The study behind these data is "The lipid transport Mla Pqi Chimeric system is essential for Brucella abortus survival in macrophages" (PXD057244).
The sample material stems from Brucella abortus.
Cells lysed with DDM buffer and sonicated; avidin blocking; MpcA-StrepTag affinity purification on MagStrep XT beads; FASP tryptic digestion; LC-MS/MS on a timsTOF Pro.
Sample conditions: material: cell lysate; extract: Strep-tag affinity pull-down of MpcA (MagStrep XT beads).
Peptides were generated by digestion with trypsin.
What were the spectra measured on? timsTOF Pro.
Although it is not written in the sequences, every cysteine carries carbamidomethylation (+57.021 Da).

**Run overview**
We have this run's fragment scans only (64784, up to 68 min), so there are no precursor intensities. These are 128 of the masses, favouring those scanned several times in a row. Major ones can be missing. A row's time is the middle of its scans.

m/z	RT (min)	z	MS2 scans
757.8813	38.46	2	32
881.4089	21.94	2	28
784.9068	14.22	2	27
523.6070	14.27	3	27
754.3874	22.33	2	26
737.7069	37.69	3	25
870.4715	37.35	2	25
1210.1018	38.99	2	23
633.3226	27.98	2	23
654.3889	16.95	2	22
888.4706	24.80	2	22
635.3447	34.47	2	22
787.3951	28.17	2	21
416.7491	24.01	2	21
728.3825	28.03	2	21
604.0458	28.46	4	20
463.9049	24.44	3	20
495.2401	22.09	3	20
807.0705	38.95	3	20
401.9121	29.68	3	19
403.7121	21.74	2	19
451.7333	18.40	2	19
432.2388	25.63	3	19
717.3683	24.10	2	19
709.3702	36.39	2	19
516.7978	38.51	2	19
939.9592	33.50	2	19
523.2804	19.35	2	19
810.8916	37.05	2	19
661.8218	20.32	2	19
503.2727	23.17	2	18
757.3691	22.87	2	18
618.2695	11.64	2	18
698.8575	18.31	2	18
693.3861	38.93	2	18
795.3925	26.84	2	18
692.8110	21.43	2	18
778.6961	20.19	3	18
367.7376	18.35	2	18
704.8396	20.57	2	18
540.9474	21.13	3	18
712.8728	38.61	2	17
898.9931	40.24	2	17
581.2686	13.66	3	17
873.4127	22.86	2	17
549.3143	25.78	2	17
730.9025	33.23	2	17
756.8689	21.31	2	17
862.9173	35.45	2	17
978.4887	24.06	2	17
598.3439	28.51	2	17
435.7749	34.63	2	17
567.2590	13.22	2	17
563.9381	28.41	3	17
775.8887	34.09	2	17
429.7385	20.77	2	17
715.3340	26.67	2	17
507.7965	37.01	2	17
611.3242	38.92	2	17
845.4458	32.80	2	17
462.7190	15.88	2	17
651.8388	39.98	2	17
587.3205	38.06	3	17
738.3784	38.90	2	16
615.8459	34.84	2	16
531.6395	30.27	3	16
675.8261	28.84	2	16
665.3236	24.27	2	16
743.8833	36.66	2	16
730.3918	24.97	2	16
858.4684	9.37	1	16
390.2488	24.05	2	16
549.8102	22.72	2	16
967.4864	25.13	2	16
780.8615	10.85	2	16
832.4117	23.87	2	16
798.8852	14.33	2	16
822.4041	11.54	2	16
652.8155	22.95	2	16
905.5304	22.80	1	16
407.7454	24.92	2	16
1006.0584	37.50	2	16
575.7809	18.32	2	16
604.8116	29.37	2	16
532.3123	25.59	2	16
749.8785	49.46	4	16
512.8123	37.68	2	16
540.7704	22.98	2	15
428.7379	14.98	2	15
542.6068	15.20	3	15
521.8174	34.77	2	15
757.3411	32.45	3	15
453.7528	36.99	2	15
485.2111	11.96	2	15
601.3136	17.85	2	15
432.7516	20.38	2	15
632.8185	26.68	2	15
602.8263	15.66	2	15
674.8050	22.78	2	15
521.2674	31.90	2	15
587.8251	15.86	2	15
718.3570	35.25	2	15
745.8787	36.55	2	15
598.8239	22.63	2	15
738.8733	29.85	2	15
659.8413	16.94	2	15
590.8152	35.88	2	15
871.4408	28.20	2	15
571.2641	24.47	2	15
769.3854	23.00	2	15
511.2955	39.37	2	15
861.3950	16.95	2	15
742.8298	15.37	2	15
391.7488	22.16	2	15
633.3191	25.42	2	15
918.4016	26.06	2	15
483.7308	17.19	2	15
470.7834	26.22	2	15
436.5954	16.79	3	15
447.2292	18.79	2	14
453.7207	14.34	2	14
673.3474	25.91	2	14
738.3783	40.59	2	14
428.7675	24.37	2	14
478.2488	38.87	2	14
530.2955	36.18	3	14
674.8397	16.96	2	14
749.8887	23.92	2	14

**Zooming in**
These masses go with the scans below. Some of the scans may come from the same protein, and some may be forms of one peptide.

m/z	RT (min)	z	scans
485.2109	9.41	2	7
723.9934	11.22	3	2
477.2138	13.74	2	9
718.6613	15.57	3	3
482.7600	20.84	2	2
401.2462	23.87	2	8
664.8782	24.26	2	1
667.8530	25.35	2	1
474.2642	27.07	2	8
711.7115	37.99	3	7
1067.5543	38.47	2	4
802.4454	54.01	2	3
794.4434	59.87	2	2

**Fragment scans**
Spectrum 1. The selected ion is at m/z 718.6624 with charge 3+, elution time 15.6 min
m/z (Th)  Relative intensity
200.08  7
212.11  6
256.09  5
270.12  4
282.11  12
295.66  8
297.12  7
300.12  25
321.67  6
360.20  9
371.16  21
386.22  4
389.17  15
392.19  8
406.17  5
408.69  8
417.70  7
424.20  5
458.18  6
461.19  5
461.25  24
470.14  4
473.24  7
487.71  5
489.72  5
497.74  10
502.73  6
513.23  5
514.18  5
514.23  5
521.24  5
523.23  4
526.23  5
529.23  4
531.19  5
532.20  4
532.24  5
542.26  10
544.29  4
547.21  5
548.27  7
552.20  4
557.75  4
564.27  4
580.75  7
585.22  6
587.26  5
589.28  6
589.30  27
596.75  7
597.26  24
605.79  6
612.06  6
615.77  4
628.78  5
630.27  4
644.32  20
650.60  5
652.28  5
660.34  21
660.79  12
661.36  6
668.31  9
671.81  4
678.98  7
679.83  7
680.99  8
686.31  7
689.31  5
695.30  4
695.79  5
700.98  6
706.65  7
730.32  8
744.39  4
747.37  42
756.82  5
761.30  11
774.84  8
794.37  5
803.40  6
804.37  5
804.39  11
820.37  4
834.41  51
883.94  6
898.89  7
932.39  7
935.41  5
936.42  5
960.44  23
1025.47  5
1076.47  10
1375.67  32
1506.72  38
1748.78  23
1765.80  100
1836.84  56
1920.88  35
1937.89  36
Fragment ions: b3-H2O = 300.12, y6-H2O²⁺ = 321.67, y3 = 360.20, b4-H2O = 371.16, b4 = 389.17, y8²⁺ = 417.70, y4 = 461.25, b9-H2O²⁺ = 523.23, b5-H2O = 531.19, b9²⁺ = 532.24, internal-RQEQ = 542.26, y5 = 589.30, b10²⁺ = 596.75, b11-NH3²⁺ = 652.28, y6 = 660.34, b11²⁺ = 660.79, y12-NH3²⁺ = 679.83, b12-H2O²⁺ = 695.30, b12-NH3²⁺ = 695.79, y7 = 747.37, b7-H2O = 761.30, b14-NH3²⁺ = 774.84, y14-H2O²⁺ = 794.37, y14²⁺ = 803.40, y8 = 834.41, b8 = 935.41, b8+i = 936.42, y17-H2O²⁺ = 960.44, y12 = 1375.67, y13 = 1506.72, y15-NH3 = 1748.78, y15 = 1765.80, y16 = 1836.84, y17-NH3 = 1920.88, y17 = 1937.89
Peptide call: DTTACVMRQEQSSAQTGQR [99%]

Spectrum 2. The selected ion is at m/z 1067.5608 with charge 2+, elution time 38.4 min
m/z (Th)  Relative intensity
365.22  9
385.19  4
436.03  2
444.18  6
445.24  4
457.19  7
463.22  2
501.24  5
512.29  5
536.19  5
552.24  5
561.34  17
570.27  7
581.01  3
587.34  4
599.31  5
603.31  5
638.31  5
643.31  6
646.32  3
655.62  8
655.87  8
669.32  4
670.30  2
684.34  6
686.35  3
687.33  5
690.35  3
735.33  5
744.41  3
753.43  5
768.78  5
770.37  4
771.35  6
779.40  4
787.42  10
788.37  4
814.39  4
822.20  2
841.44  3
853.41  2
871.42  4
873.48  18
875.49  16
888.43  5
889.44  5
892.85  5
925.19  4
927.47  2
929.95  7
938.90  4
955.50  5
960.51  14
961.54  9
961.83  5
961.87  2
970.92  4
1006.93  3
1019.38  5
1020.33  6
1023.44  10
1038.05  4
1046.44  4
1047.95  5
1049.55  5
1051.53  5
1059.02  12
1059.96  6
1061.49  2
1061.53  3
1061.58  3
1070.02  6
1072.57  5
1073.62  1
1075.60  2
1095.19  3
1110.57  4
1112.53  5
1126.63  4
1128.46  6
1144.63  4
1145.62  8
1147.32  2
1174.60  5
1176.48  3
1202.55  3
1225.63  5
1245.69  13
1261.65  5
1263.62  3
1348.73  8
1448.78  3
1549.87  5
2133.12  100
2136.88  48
Fragment ions: y3 = 365.22, b5-NH3 = 457.19, y5 = 561.34, b7-H2O = 669.32, b7-NH3 = 670.30, b7 = 687.33, b8-H2O = 770.37, b8-NH3 = 771.35, b8 = 788.37, b9-H2O = 871.42, y8 = 873.48, b9 = 889.44, y9 = 960.51, precursor-NH3²⁺ = 1059.02, b11 = 1061.49, y10 = 1073.62, y11-H2O = 1126.63, y11 = 1144.63, b12 = 1174.60, y12 = 1245.69, b13 = 1261.65
Peptide call: SGTN[Deamidated]INVTTTALSPSQPVAFK [70%]; SGTNIN[Deamidated]VTTTALSPSQPVAFK [10%]
The peaks do not settle the modification site.

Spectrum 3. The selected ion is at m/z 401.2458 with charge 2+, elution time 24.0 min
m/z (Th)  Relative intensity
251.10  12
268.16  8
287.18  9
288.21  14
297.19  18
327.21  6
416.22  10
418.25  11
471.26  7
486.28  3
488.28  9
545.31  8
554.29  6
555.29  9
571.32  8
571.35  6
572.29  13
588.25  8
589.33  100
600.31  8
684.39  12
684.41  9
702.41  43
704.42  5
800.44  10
Fragment ions: y2 = 288.21, y4-NH3 = 471.26, y4 = 488.28, y5-H2O = 571.32, y5-NH3 = 572.29, y5 = 589.33, y6-H2O = 684.41, y6 = 702.41
Peptide call: VLTAELR [99%]

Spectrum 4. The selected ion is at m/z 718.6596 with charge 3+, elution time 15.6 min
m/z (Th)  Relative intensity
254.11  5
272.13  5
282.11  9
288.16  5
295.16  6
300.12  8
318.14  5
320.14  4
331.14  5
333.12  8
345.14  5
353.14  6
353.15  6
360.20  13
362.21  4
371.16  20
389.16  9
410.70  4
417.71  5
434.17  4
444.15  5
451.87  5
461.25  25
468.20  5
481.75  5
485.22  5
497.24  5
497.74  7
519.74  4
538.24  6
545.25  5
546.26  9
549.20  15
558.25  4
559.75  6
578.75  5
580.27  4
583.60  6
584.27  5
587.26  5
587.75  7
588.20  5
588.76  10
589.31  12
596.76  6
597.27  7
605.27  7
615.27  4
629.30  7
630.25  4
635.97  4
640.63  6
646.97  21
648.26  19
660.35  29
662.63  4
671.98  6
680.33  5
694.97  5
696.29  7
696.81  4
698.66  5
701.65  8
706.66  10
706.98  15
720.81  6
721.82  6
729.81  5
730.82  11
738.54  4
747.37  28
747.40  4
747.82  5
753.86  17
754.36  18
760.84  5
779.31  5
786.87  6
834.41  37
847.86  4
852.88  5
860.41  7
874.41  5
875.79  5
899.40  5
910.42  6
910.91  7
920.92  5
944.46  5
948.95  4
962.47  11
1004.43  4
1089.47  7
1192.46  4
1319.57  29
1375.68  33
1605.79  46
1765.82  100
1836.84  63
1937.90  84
The same precursor as scan 1 and at about the same time. Shared peaks include that scan's y6, y7, y8, y8²⁺, y12, y15, y16 and y17.
Fragment ions: y5²⁺ = 295.16, b3-H2O = 300.12, internal-ACV = 331.14, internal-TAC = 333.12, internal-EQS = 345.14, y3 = 360.20, b4-H2O = 371.16, b4 = 389.16, y8²⁺ = 417.71, internal-TTAC = 434.17, y4 = 461.25, b8²⁺ = 468.20, y9²⁺ = 481.75, internal-MRQE = 545.25, y10²⁺ = 546.26, b5 = 549.20, b10-H2O²⁺ = 587.75, y5 = 589.31, b10²⁺ = 596.76, b10²⁺+i = 597.27, b6-H2O = 630.25, b6 = 648.26, y6 = 660.35, y7 = 747.37, b13²⁺ = 747.82, y13²⁺ = 753.86, y13²⁺+i = 754.36, b7 = 779.31, y8 = 834.41, y15-H2O²⁺ = 874.41, y16-NH3²⁺ = 910.42, y9-H2O = 944.46, y9 = 962.47, y12 = 1375.68, y14 = 1605.79, y15 = 1765.82, y16 = 1836.84, y17 = 1937.90
Peptide call: DTTACVMRQEQSSAQTGQR [99%]

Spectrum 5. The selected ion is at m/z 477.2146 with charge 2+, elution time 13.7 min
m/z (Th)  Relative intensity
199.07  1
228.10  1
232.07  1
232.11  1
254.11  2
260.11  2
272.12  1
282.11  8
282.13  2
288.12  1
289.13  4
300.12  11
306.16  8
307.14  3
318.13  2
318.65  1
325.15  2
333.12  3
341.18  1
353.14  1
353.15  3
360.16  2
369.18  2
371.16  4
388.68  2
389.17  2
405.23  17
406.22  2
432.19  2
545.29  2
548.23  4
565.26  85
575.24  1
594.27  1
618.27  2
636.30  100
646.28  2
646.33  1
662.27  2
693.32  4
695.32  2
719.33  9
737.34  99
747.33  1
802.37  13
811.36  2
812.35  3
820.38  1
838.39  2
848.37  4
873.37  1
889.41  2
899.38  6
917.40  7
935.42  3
Compared with scan 1, this peptide measures about 1200.55 Da lighter. The peaks in common include scan 1's b4. Moved by the same mass: scan 1's y13 to 306.16 (y2 here), y15 to 565.26 (y4 here), y16 to 636.30 (y5 here), y17 to 737.34 (y6 here).
Fragment ions: b2-H2O = 199.07, internal-AC = 232.07, internal-CV-CO = 232.11, internal-CV = 260.11, y2-NH3 = 289.13, b3-H2O = 300.12, y2 = 306.16, b3 = 318.13, y5²⁺ = 318.65, internal-TAC = 333.12, y6²⁺ = 369.18, b4-H2O = 371.16, b4 = 389.17, y3 = 405.23, internal-TACV = 432.19, y4-NH3 = 548.23, y4 = 565.26, y5 = 636.30, y6-H2O = 719.33, y6 = 737.34, y7-H2O = 820.38, y7 = 838.39
Peptide call: DTTACVMR [99%]

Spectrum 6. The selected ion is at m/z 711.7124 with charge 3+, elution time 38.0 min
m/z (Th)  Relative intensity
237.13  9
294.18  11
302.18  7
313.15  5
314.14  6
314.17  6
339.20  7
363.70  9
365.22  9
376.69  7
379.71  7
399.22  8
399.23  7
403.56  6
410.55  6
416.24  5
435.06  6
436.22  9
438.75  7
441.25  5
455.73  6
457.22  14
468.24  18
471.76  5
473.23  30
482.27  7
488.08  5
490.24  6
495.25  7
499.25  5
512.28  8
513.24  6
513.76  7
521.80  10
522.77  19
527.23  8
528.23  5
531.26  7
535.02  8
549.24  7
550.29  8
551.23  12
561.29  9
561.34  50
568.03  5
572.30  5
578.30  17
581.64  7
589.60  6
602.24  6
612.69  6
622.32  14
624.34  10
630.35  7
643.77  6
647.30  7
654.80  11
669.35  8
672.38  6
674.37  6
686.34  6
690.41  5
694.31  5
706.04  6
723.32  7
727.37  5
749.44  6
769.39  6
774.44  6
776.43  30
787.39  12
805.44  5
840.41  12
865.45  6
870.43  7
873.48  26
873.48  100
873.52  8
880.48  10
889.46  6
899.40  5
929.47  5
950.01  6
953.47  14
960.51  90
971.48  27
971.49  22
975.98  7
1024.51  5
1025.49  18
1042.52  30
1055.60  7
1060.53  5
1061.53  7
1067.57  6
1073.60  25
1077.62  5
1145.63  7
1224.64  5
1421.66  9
Fragment ions: y2 = 294.18, y3 = 365.22, y7-H2O²⁺ = 379.71, internal-NINV = 441.25, y9-H2O²⁺ = 471.76, b5 = 473.23, y5 = 561.34, y6-NH3 = 672.38, b7 = 686.34, precursor-NH3³⁺ = 706.04, b8-H2O = 769.39, y7 = 776.43, b8 = 787.39, b9-H2O = 870.43, y8 = 873.48, y9 = 960.51, b10-H2O = 971.48, b11-H2O = 1042.52, y10-H2O = 1055.60, b11 = 1060.53, b11+i = 1061.53, y10 = 1073.60
Peptide call: SGTNINVTTTALSPSQPVAFK [99%]

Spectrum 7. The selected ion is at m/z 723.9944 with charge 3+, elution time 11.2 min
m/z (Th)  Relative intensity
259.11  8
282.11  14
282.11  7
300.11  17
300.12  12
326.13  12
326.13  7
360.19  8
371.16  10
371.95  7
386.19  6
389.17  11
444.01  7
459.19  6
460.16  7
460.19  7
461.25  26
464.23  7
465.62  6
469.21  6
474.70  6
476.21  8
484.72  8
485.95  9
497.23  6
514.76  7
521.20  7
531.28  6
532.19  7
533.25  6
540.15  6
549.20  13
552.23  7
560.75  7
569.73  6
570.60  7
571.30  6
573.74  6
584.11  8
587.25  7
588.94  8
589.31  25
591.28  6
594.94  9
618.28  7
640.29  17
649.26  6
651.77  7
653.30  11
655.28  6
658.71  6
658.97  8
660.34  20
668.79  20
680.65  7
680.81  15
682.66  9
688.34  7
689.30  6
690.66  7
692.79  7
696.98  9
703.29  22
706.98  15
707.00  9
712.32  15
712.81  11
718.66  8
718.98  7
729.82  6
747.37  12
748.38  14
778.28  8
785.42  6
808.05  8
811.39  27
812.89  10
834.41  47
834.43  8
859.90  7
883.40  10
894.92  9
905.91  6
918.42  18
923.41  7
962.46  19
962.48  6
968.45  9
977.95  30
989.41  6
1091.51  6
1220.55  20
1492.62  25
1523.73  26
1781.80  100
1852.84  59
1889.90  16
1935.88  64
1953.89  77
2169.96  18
Relative to scan 1, this peptide measures about 16.00 Da heavier. Shared peaks include scan 1's b4, y3, y4, y5, y6, y7 and y8. Moved by the same mass, divided by the ion's charge: scan 1's b11²⁺ to 668.79, y14²⁺ to 811.39, y15 to 1781.80, y16 to 1852.84, y17 to 1953.89.
Fragment ions: b3-H2O = 300.12, y3 = 360.19, b4-H2O = 371.16, b4 = 389.17, y4 = 461.25, b8²⁺ = 476.21, b5 = 549.20, y5-H2O = 571.30, y5 = 589.31, y6 = 660.34, b11²⁺ = 668.79, y12²⁺ = 688.34, b12-H2O²⁺ = 703.29, y7 = 747.37, y14²⁺ = 811.39, y8 = 834.41, y16-NH3²⁺ = 918.42, y9 = 962.46, y17-H2O²⁺ = 968.45, b18-H2O²⁺ = 989.41, y10 = 1091.51, b13-H2O = 1492.62, y15 = 1781.80, y16 = 1852.84, y17-CH4SO = 1889.90, y17-H2O = 1935.88, y17 = 1953.89, precursor = 2169.96
Peptide call: DTTACVM[Oxidation]RQEQSSAQTGQR [99%]

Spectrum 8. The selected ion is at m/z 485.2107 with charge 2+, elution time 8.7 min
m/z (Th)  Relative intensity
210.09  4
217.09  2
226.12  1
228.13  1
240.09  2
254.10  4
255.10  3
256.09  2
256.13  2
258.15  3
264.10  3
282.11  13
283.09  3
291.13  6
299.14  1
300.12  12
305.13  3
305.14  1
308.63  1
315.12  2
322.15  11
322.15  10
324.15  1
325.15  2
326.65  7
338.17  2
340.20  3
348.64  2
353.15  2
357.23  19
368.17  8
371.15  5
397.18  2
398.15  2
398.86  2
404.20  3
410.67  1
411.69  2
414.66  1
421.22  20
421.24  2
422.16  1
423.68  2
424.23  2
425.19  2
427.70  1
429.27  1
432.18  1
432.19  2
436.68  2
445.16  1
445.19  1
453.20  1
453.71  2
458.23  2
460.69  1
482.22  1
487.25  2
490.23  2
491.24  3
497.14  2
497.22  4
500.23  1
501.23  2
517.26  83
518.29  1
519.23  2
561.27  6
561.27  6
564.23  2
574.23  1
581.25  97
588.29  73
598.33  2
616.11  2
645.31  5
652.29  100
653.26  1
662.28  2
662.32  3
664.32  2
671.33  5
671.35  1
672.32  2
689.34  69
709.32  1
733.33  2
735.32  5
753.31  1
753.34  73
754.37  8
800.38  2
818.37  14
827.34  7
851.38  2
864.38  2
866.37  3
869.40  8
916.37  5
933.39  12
Against scan 5, this peptide measures about 15.99 Da heavier. Moved by the same mass, divided by the ion's charge: that scan's y2 to 322.15, y3 to 421.22, y4 to 581.25, y5 to 652.29, y5²⁺ to 326.65.
Fragment ions: y2-CH4SO = 258.15, y4²⁺ = 291.13, b3-H2O = 300.12, y2-NH3 = 305.13, y2 = 322.15, y5²⁺ = 326.65, y3-CH4SO = 357.23, y6-H2O²⁺ = 368.17, b4-H2O = 371.15, y3-NH3 = 404.20, y3 = 421.22, y7²⁺ = 427.70, internal-TACV = 432.19, y4-CH4SO = 517.26, y4 = 581.25, y5-CH4SO = 588.29, y5 = 652.29, y6-CH4SO = 689.34, y6-H2O = 735.32, y6 = 753.34
Peptide call: DTTACVM[Oxidation]R [99%]

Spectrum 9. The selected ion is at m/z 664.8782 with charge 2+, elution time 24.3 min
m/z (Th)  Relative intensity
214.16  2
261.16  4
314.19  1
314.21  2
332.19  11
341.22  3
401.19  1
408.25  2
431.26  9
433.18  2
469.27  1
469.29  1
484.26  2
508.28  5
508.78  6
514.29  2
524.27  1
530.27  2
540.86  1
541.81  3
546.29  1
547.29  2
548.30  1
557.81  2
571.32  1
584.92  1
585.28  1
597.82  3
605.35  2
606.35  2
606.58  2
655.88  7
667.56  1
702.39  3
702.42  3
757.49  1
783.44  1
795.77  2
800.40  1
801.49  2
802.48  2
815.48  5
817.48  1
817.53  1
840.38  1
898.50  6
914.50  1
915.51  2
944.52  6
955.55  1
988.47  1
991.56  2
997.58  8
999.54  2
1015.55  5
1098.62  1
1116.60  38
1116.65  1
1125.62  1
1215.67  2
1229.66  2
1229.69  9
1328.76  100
Compared with scan 3, the neutral mass is about 527.26 Da heavier. Moved by the same mass: scan 3's y2 to 815.48 (y8 here), y4 to 1015.55 (y10 here), y5 to 1116.60 (y11 here), y6 to 1229.69 (y12 here).
Fragment ions: y3 = 261.16, b3 = 314.21, y4 = 332.19, y8²⁺ = 408.25, y5 = 431.26, y10²⁺ = 508.28, y10²⁺+i = 508.78, b5 = 514.29, y6 = 546.29, y12-H2O²⁺ = 606.35, precursor-H2O²⁺ = 655.88, y7 = 702.39, y8 = 815.48, b8 = 898.50, y9 = 944.52, b9 = 997.58, y10 = 1015.55, y11 = 1116.60, b11 = 1125.62, y12 = 1229.69, precursor = 1328.76
Peptide call: VLTAELRN[Deamidated]VAGGK [99%]

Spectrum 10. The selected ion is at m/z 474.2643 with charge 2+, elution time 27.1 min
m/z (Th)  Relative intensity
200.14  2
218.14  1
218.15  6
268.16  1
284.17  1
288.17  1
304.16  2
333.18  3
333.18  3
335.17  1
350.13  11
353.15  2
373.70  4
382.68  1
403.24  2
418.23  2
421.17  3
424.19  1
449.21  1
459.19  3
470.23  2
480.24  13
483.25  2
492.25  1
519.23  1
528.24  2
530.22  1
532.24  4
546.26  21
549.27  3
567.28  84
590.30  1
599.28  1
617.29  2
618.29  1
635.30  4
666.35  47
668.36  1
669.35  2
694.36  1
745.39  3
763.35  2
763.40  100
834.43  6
Fragment ions: y2-H2O = 200.14, y2 = 218.15, y3 = 333.18, internal-SFD = 350.13, internal-SFDA = 421.17, y4 = 480.24, internal-PVSFD = 546.26, y5-H2O = 549.27, y5 = 567.28, internal-PVSFDA = 617.29, y6 = 666.35, y7-H2O = 745.39, y7 = 763.40, y8 = 834.43
Peptide call: LAPVSFDAK [99%]

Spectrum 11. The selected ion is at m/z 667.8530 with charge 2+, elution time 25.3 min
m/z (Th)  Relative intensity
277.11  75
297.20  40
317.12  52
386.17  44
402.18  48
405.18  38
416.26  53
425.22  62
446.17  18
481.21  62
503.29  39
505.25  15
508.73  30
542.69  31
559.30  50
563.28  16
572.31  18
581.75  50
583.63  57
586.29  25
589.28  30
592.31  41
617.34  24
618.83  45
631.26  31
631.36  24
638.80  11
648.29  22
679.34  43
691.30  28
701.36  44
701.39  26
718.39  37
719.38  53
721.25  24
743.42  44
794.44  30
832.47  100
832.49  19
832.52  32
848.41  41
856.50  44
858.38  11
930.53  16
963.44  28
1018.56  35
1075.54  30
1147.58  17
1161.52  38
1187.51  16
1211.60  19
Fragment ions: b3 = 405.18, y4 = 416.26, y5 = 503.29, b5 = 617.34, y6 = 631.36, y7-NH3 = 701.36, y7 = 718.39, y9 = 930.53
Peptide call: FEQVISQSAAVR [90%]

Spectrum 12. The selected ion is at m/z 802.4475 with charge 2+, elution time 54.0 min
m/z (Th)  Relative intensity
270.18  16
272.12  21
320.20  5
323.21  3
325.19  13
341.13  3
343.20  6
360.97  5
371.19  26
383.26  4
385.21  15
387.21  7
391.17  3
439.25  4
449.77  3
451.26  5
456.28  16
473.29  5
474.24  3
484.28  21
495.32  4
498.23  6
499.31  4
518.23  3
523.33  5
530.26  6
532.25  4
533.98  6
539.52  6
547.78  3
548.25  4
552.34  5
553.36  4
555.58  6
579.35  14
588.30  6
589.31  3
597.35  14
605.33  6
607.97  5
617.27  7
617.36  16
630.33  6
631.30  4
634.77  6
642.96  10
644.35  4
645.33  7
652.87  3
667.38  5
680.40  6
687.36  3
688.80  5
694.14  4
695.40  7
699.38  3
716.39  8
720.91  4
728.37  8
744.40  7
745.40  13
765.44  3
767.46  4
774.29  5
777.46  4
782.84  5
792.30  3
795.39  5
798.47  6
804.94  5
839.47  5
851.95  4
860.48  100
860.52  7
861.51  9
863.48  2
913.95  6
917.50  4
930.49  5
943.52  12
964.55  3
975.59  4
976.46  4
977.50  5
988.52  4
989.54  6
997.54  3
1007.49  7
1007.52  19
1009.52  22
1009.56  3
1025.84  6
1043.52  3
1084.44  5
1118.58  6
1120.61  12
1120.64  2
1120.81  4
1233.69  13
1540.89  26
Fragment ions: b3 = 272.12, b4 = 371.19, internal-GVLL = 383.26, b5 = 484.28, internal-PFGLD = 530.26, b6-H2O = 579.35, b6 = 597.35, y11²⁺ = 617.36, b7-CH4SO = 680.40, y13²⁺ = 695.40, b7 = 744.40, y8 = 860.48, y9-CH4SO = 943.52, b9 = 988.52, y9 = 1007.52, y10 = 1120.61, y11 = 1233.69
Peptide call: VDGVLLM[Oxidation]PFGLDLAK [99%]

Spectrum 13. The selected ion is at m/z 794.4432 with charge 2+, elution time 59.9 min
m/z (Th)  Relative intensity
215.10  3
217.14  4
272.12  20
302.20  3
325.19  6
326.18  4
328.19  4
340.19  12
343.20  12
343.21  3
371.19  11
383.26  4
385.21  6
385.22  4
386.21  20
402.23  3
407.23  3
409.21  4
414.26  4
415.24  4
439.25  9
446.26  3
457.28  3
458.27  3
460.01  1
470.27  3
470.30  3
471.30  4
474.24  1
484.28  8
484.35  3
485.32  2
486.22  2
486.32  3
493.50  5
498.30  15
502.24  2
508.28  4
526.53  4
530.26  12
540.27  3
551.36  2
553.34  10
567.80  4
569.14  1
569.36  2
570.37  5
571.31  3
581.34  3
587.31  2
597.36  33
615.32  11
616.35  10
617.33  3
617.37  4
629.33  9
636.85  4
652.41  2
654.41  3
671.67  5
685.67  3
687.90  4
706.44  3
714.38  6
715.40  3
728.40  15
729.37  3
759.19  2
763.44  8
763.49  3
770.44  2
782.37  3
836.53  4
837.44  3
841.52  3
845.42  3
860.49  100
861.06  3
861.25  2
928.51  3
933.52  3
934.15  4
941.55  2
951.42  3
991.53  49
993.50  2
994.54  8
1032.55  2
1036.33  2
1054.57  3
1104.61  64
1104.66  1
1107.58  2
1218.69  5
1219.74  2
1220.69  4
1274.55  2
Compared with scan 12, the neutral mass is about 16.01 Da lighter. Recurring here: scan 12's b3, b4, b5, b6 and y8. Shifted by that mass: scan 12's b7 to 728.40, y9 to 991.53, y10 to 1104.61.
Fragment ions: b2 = 215.10, b3 = 272.12, a4 = 343.20, b4 = 371.19, internal-GVLL = 383.26, internal-DGVL = 385.21, internal-PFGL = 415.24, y4 = 446.26, b5 = 484.28, internal-PFGLD = 530.26, a6 = 569.36, b6 = 597.36, b7 = 728.40, y7 = 763.44, y8 = 860.49, y9 = 991.53, y10 = 1104.61
Peptide call: VDGVLLMPFGLDLAK [99%]

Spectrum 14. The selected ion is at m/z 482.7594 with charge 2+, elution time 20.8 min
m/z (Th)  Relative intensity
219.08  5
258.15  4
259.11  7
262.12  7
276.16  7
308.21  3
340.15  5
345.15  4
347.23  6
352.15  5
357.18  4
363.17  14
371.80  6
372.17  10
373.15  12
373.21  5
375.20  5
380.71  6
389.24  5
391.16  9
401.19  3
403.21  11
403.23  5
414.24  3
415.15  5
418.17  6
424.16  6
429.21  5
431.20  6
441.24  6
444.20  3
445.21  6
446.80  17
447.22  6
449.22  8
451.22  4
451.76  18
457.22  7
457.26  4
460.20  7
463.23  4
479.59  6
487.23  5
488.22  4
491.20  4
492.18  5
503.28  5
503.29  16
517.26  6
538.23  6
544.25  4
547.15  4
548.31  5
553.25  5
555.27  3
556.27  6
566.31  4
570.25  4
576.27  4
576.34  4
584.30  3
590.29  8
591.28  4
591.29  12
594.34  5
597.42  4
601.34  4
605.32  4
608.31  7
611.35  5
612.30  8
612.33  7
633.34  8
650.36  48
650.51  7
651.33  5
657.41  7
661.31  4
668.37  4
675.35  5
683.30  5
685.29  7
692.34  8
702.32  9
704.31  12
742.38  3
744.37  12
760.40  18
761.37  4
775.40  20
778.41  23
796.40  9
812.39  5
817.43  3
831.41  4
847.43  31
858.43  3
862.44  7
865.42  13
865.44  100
Fragment ions: y2-H2O = 258.15, y2 = 276.16, y6-H2O²⁺ = 380.71, y3 = 389.24, b4-NH3 = 445.21, y4 = 503.28, b5 = 576.27, y5 = 650.36, y6-H2O = 760.40, y6-NH3 = 761.37, y6 = 778.41, y7-H2O = 847.43, y7 = 865.44
Peptide call: VSQFNIEK [99%]

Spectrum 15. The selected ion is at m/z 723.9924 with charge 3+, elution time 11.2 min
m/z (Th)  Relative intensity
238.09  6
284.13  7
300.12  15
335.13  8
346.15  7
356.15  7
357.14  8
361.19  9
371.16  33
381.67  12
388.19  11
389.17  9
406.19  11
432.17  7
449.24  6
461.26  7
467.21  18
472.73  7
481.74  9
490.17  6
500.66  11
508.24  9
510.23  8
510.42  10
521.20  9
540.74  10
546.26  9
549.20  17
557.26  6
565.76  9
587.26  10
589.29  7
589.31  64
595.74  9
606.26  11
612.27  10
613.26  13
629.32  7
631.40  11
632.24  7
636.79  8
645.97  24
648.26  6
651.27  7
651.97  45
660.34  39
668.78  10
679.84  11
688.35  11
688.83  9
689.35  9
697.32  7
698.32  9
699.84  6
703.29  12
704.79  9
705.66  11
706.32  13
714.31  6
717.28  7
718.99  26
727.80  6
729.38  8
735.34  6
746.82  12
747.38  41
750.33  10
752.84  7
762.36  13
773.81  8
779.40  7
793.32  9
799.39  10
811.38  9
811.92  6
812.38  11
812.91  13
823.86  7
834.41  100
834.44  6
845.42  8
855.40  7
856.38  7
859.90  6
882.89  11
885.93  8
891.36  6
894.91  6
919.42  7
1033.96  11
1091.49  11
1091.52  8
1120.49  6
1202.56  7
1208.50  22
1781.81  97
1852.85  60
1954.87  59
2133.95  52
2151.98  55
Same precursor as scan 7 and at about the same time. Shared peaks include scan 7's y5, y6, y7, y8, y10, y14²⁺, y15 and y16.
Fragment ions: b3-H2O = 300.12, b4-H2O = 371.16, internal-SAQT = 388.19, b4 = 389.17, internal-EQSS = 432.17, b8-H2O²⁺ = 467.21, y9-H2O²⁺ = 472.73, y9²⁺ = 481.74, y10²⁺ = 546.26, b5 = 549.20, y5 = 589.31, b10-H2O²⁺ = 595.74, b6 = 648.26, y17³⁺ = 651.97, y6 = 660.34, b11²⁺ = 668.78, y12-NH3²⁺ = 679.84, b12-H2O²⁺ = 703.29, b13-H2O²⁺ = 746.82, y7 = 747.38, y13-H2O²⁺ = 752.84, y14²⁺ = 811.38, y8 = 834.41, y15-NH3²⁺ = 882.89, y10 = 1091.52, y11-NH3 = 1202.56, b10 = 1208.50, y15 = 1781.81, y16 = 1852.85
Peptide call: DTTACVM[Oxidation]RQEQSSAQTGQR [99%]

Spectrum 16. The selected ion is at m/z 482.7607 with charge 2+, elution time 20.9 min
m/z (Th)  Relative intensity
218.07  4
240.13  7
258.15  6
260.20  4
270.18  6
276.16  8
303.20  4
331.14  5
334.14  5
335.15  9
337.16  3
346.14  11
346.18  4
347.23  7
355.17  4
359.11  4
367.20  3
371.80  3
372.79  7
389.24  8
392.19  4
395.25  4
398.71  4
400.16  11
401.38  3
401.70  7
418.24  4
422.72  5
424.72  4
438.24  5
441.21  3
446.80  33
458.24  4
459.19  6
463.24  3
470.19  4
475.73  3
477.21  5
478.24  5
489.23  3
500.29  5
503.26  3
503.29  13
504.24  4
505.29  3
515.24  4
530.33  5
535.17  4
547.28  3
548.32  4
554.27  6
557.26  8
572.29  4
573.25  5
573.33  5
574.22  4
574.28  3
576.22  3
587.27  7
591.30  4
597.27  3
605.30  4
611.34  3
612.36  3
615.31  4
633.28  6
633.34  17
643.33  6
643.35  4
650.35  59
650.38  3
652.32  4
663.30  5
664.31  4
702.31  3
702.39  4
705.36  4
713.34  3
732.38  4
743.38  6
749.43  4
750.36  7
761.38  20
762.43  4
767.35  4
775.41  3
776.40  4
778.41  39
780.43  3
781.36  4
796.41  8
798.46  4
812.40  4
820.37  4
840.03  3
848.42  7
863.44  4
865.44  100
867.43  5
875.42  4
The same precursor as scan 14 and at about the same time. Recurring here: that scan's y2, y3, y4, y5, y6 and y7.
Fragment ions: y2 = 276.16, y3 = 389.24, y7-NH3²⁺ = 424.72, internal-SQFN = 477.21, y4 = 503.29, y5 = 650.35, y6-NH3 = 761.38, y6 = 778.41, y7-NH3 = 848.42, y7 = 865.44
Peptide call: VSQFNIEK [99%]

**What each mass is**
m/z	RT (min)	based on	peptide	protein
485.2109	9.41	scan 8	DTTACVM[Oxidation]R	BruAb1_0366
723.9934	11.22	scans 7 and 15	DTTACVM[Oxidation]RQEQSSAQTGQR	BruAb1_0366
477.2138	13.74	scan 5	DTTACVMR	BruAb1_0366
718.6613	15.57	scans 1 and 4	DTTACVMRQEQSSAQTGQR	BruAb1_0366
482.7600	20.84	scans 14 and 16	VSQFNIEK	PNPLA domain-containing protein (Q579N6)
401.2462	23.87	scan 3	VLTAELR	BruAb1_0366
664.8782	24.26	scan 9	VLTAELRN[Deamidated]VAGGK	BruAb1_0366
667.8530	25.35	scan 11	FEQVISQSAAVR	PNPLA domain-containing protein (Q579N6)
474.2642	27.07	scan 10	LAPVSFDAK	BruAb1_0366
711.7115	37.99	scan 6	SGTNINVTTTALSPSQPVAFK	BruAb1_0366
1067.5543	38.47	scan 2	SGTN[Deamidated]INVTTTALSPSQPVAFK (uncertain)	BruAb1_0366, if the peptide is right
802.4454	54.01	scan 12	VDGVLLM[Oxidation]PFGLDLAK	BruAb1_0366
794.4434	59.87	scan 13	VDGVLLMPFGLDLAK	BruAb1_0366

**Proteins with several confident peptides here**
- Scans 1, 3, 4, 5, 6, 7, 8, 9, 10, 12, 13 and 15: 7 peptides of Invasion protein B homolog BruAb1_0366 (BruAb1_0366, Q57F20). These scans cover residues 49-95, 120-128 and 135-155 of its 173 residues. Scan 2 may belong here too.
- Scans 11, 14 and 16: 2 peptides of PNPLA domain-containing protein (BruAb2_0205, Q579N6). These scans cover residues 100-107 and 256-267 of its 293 residues.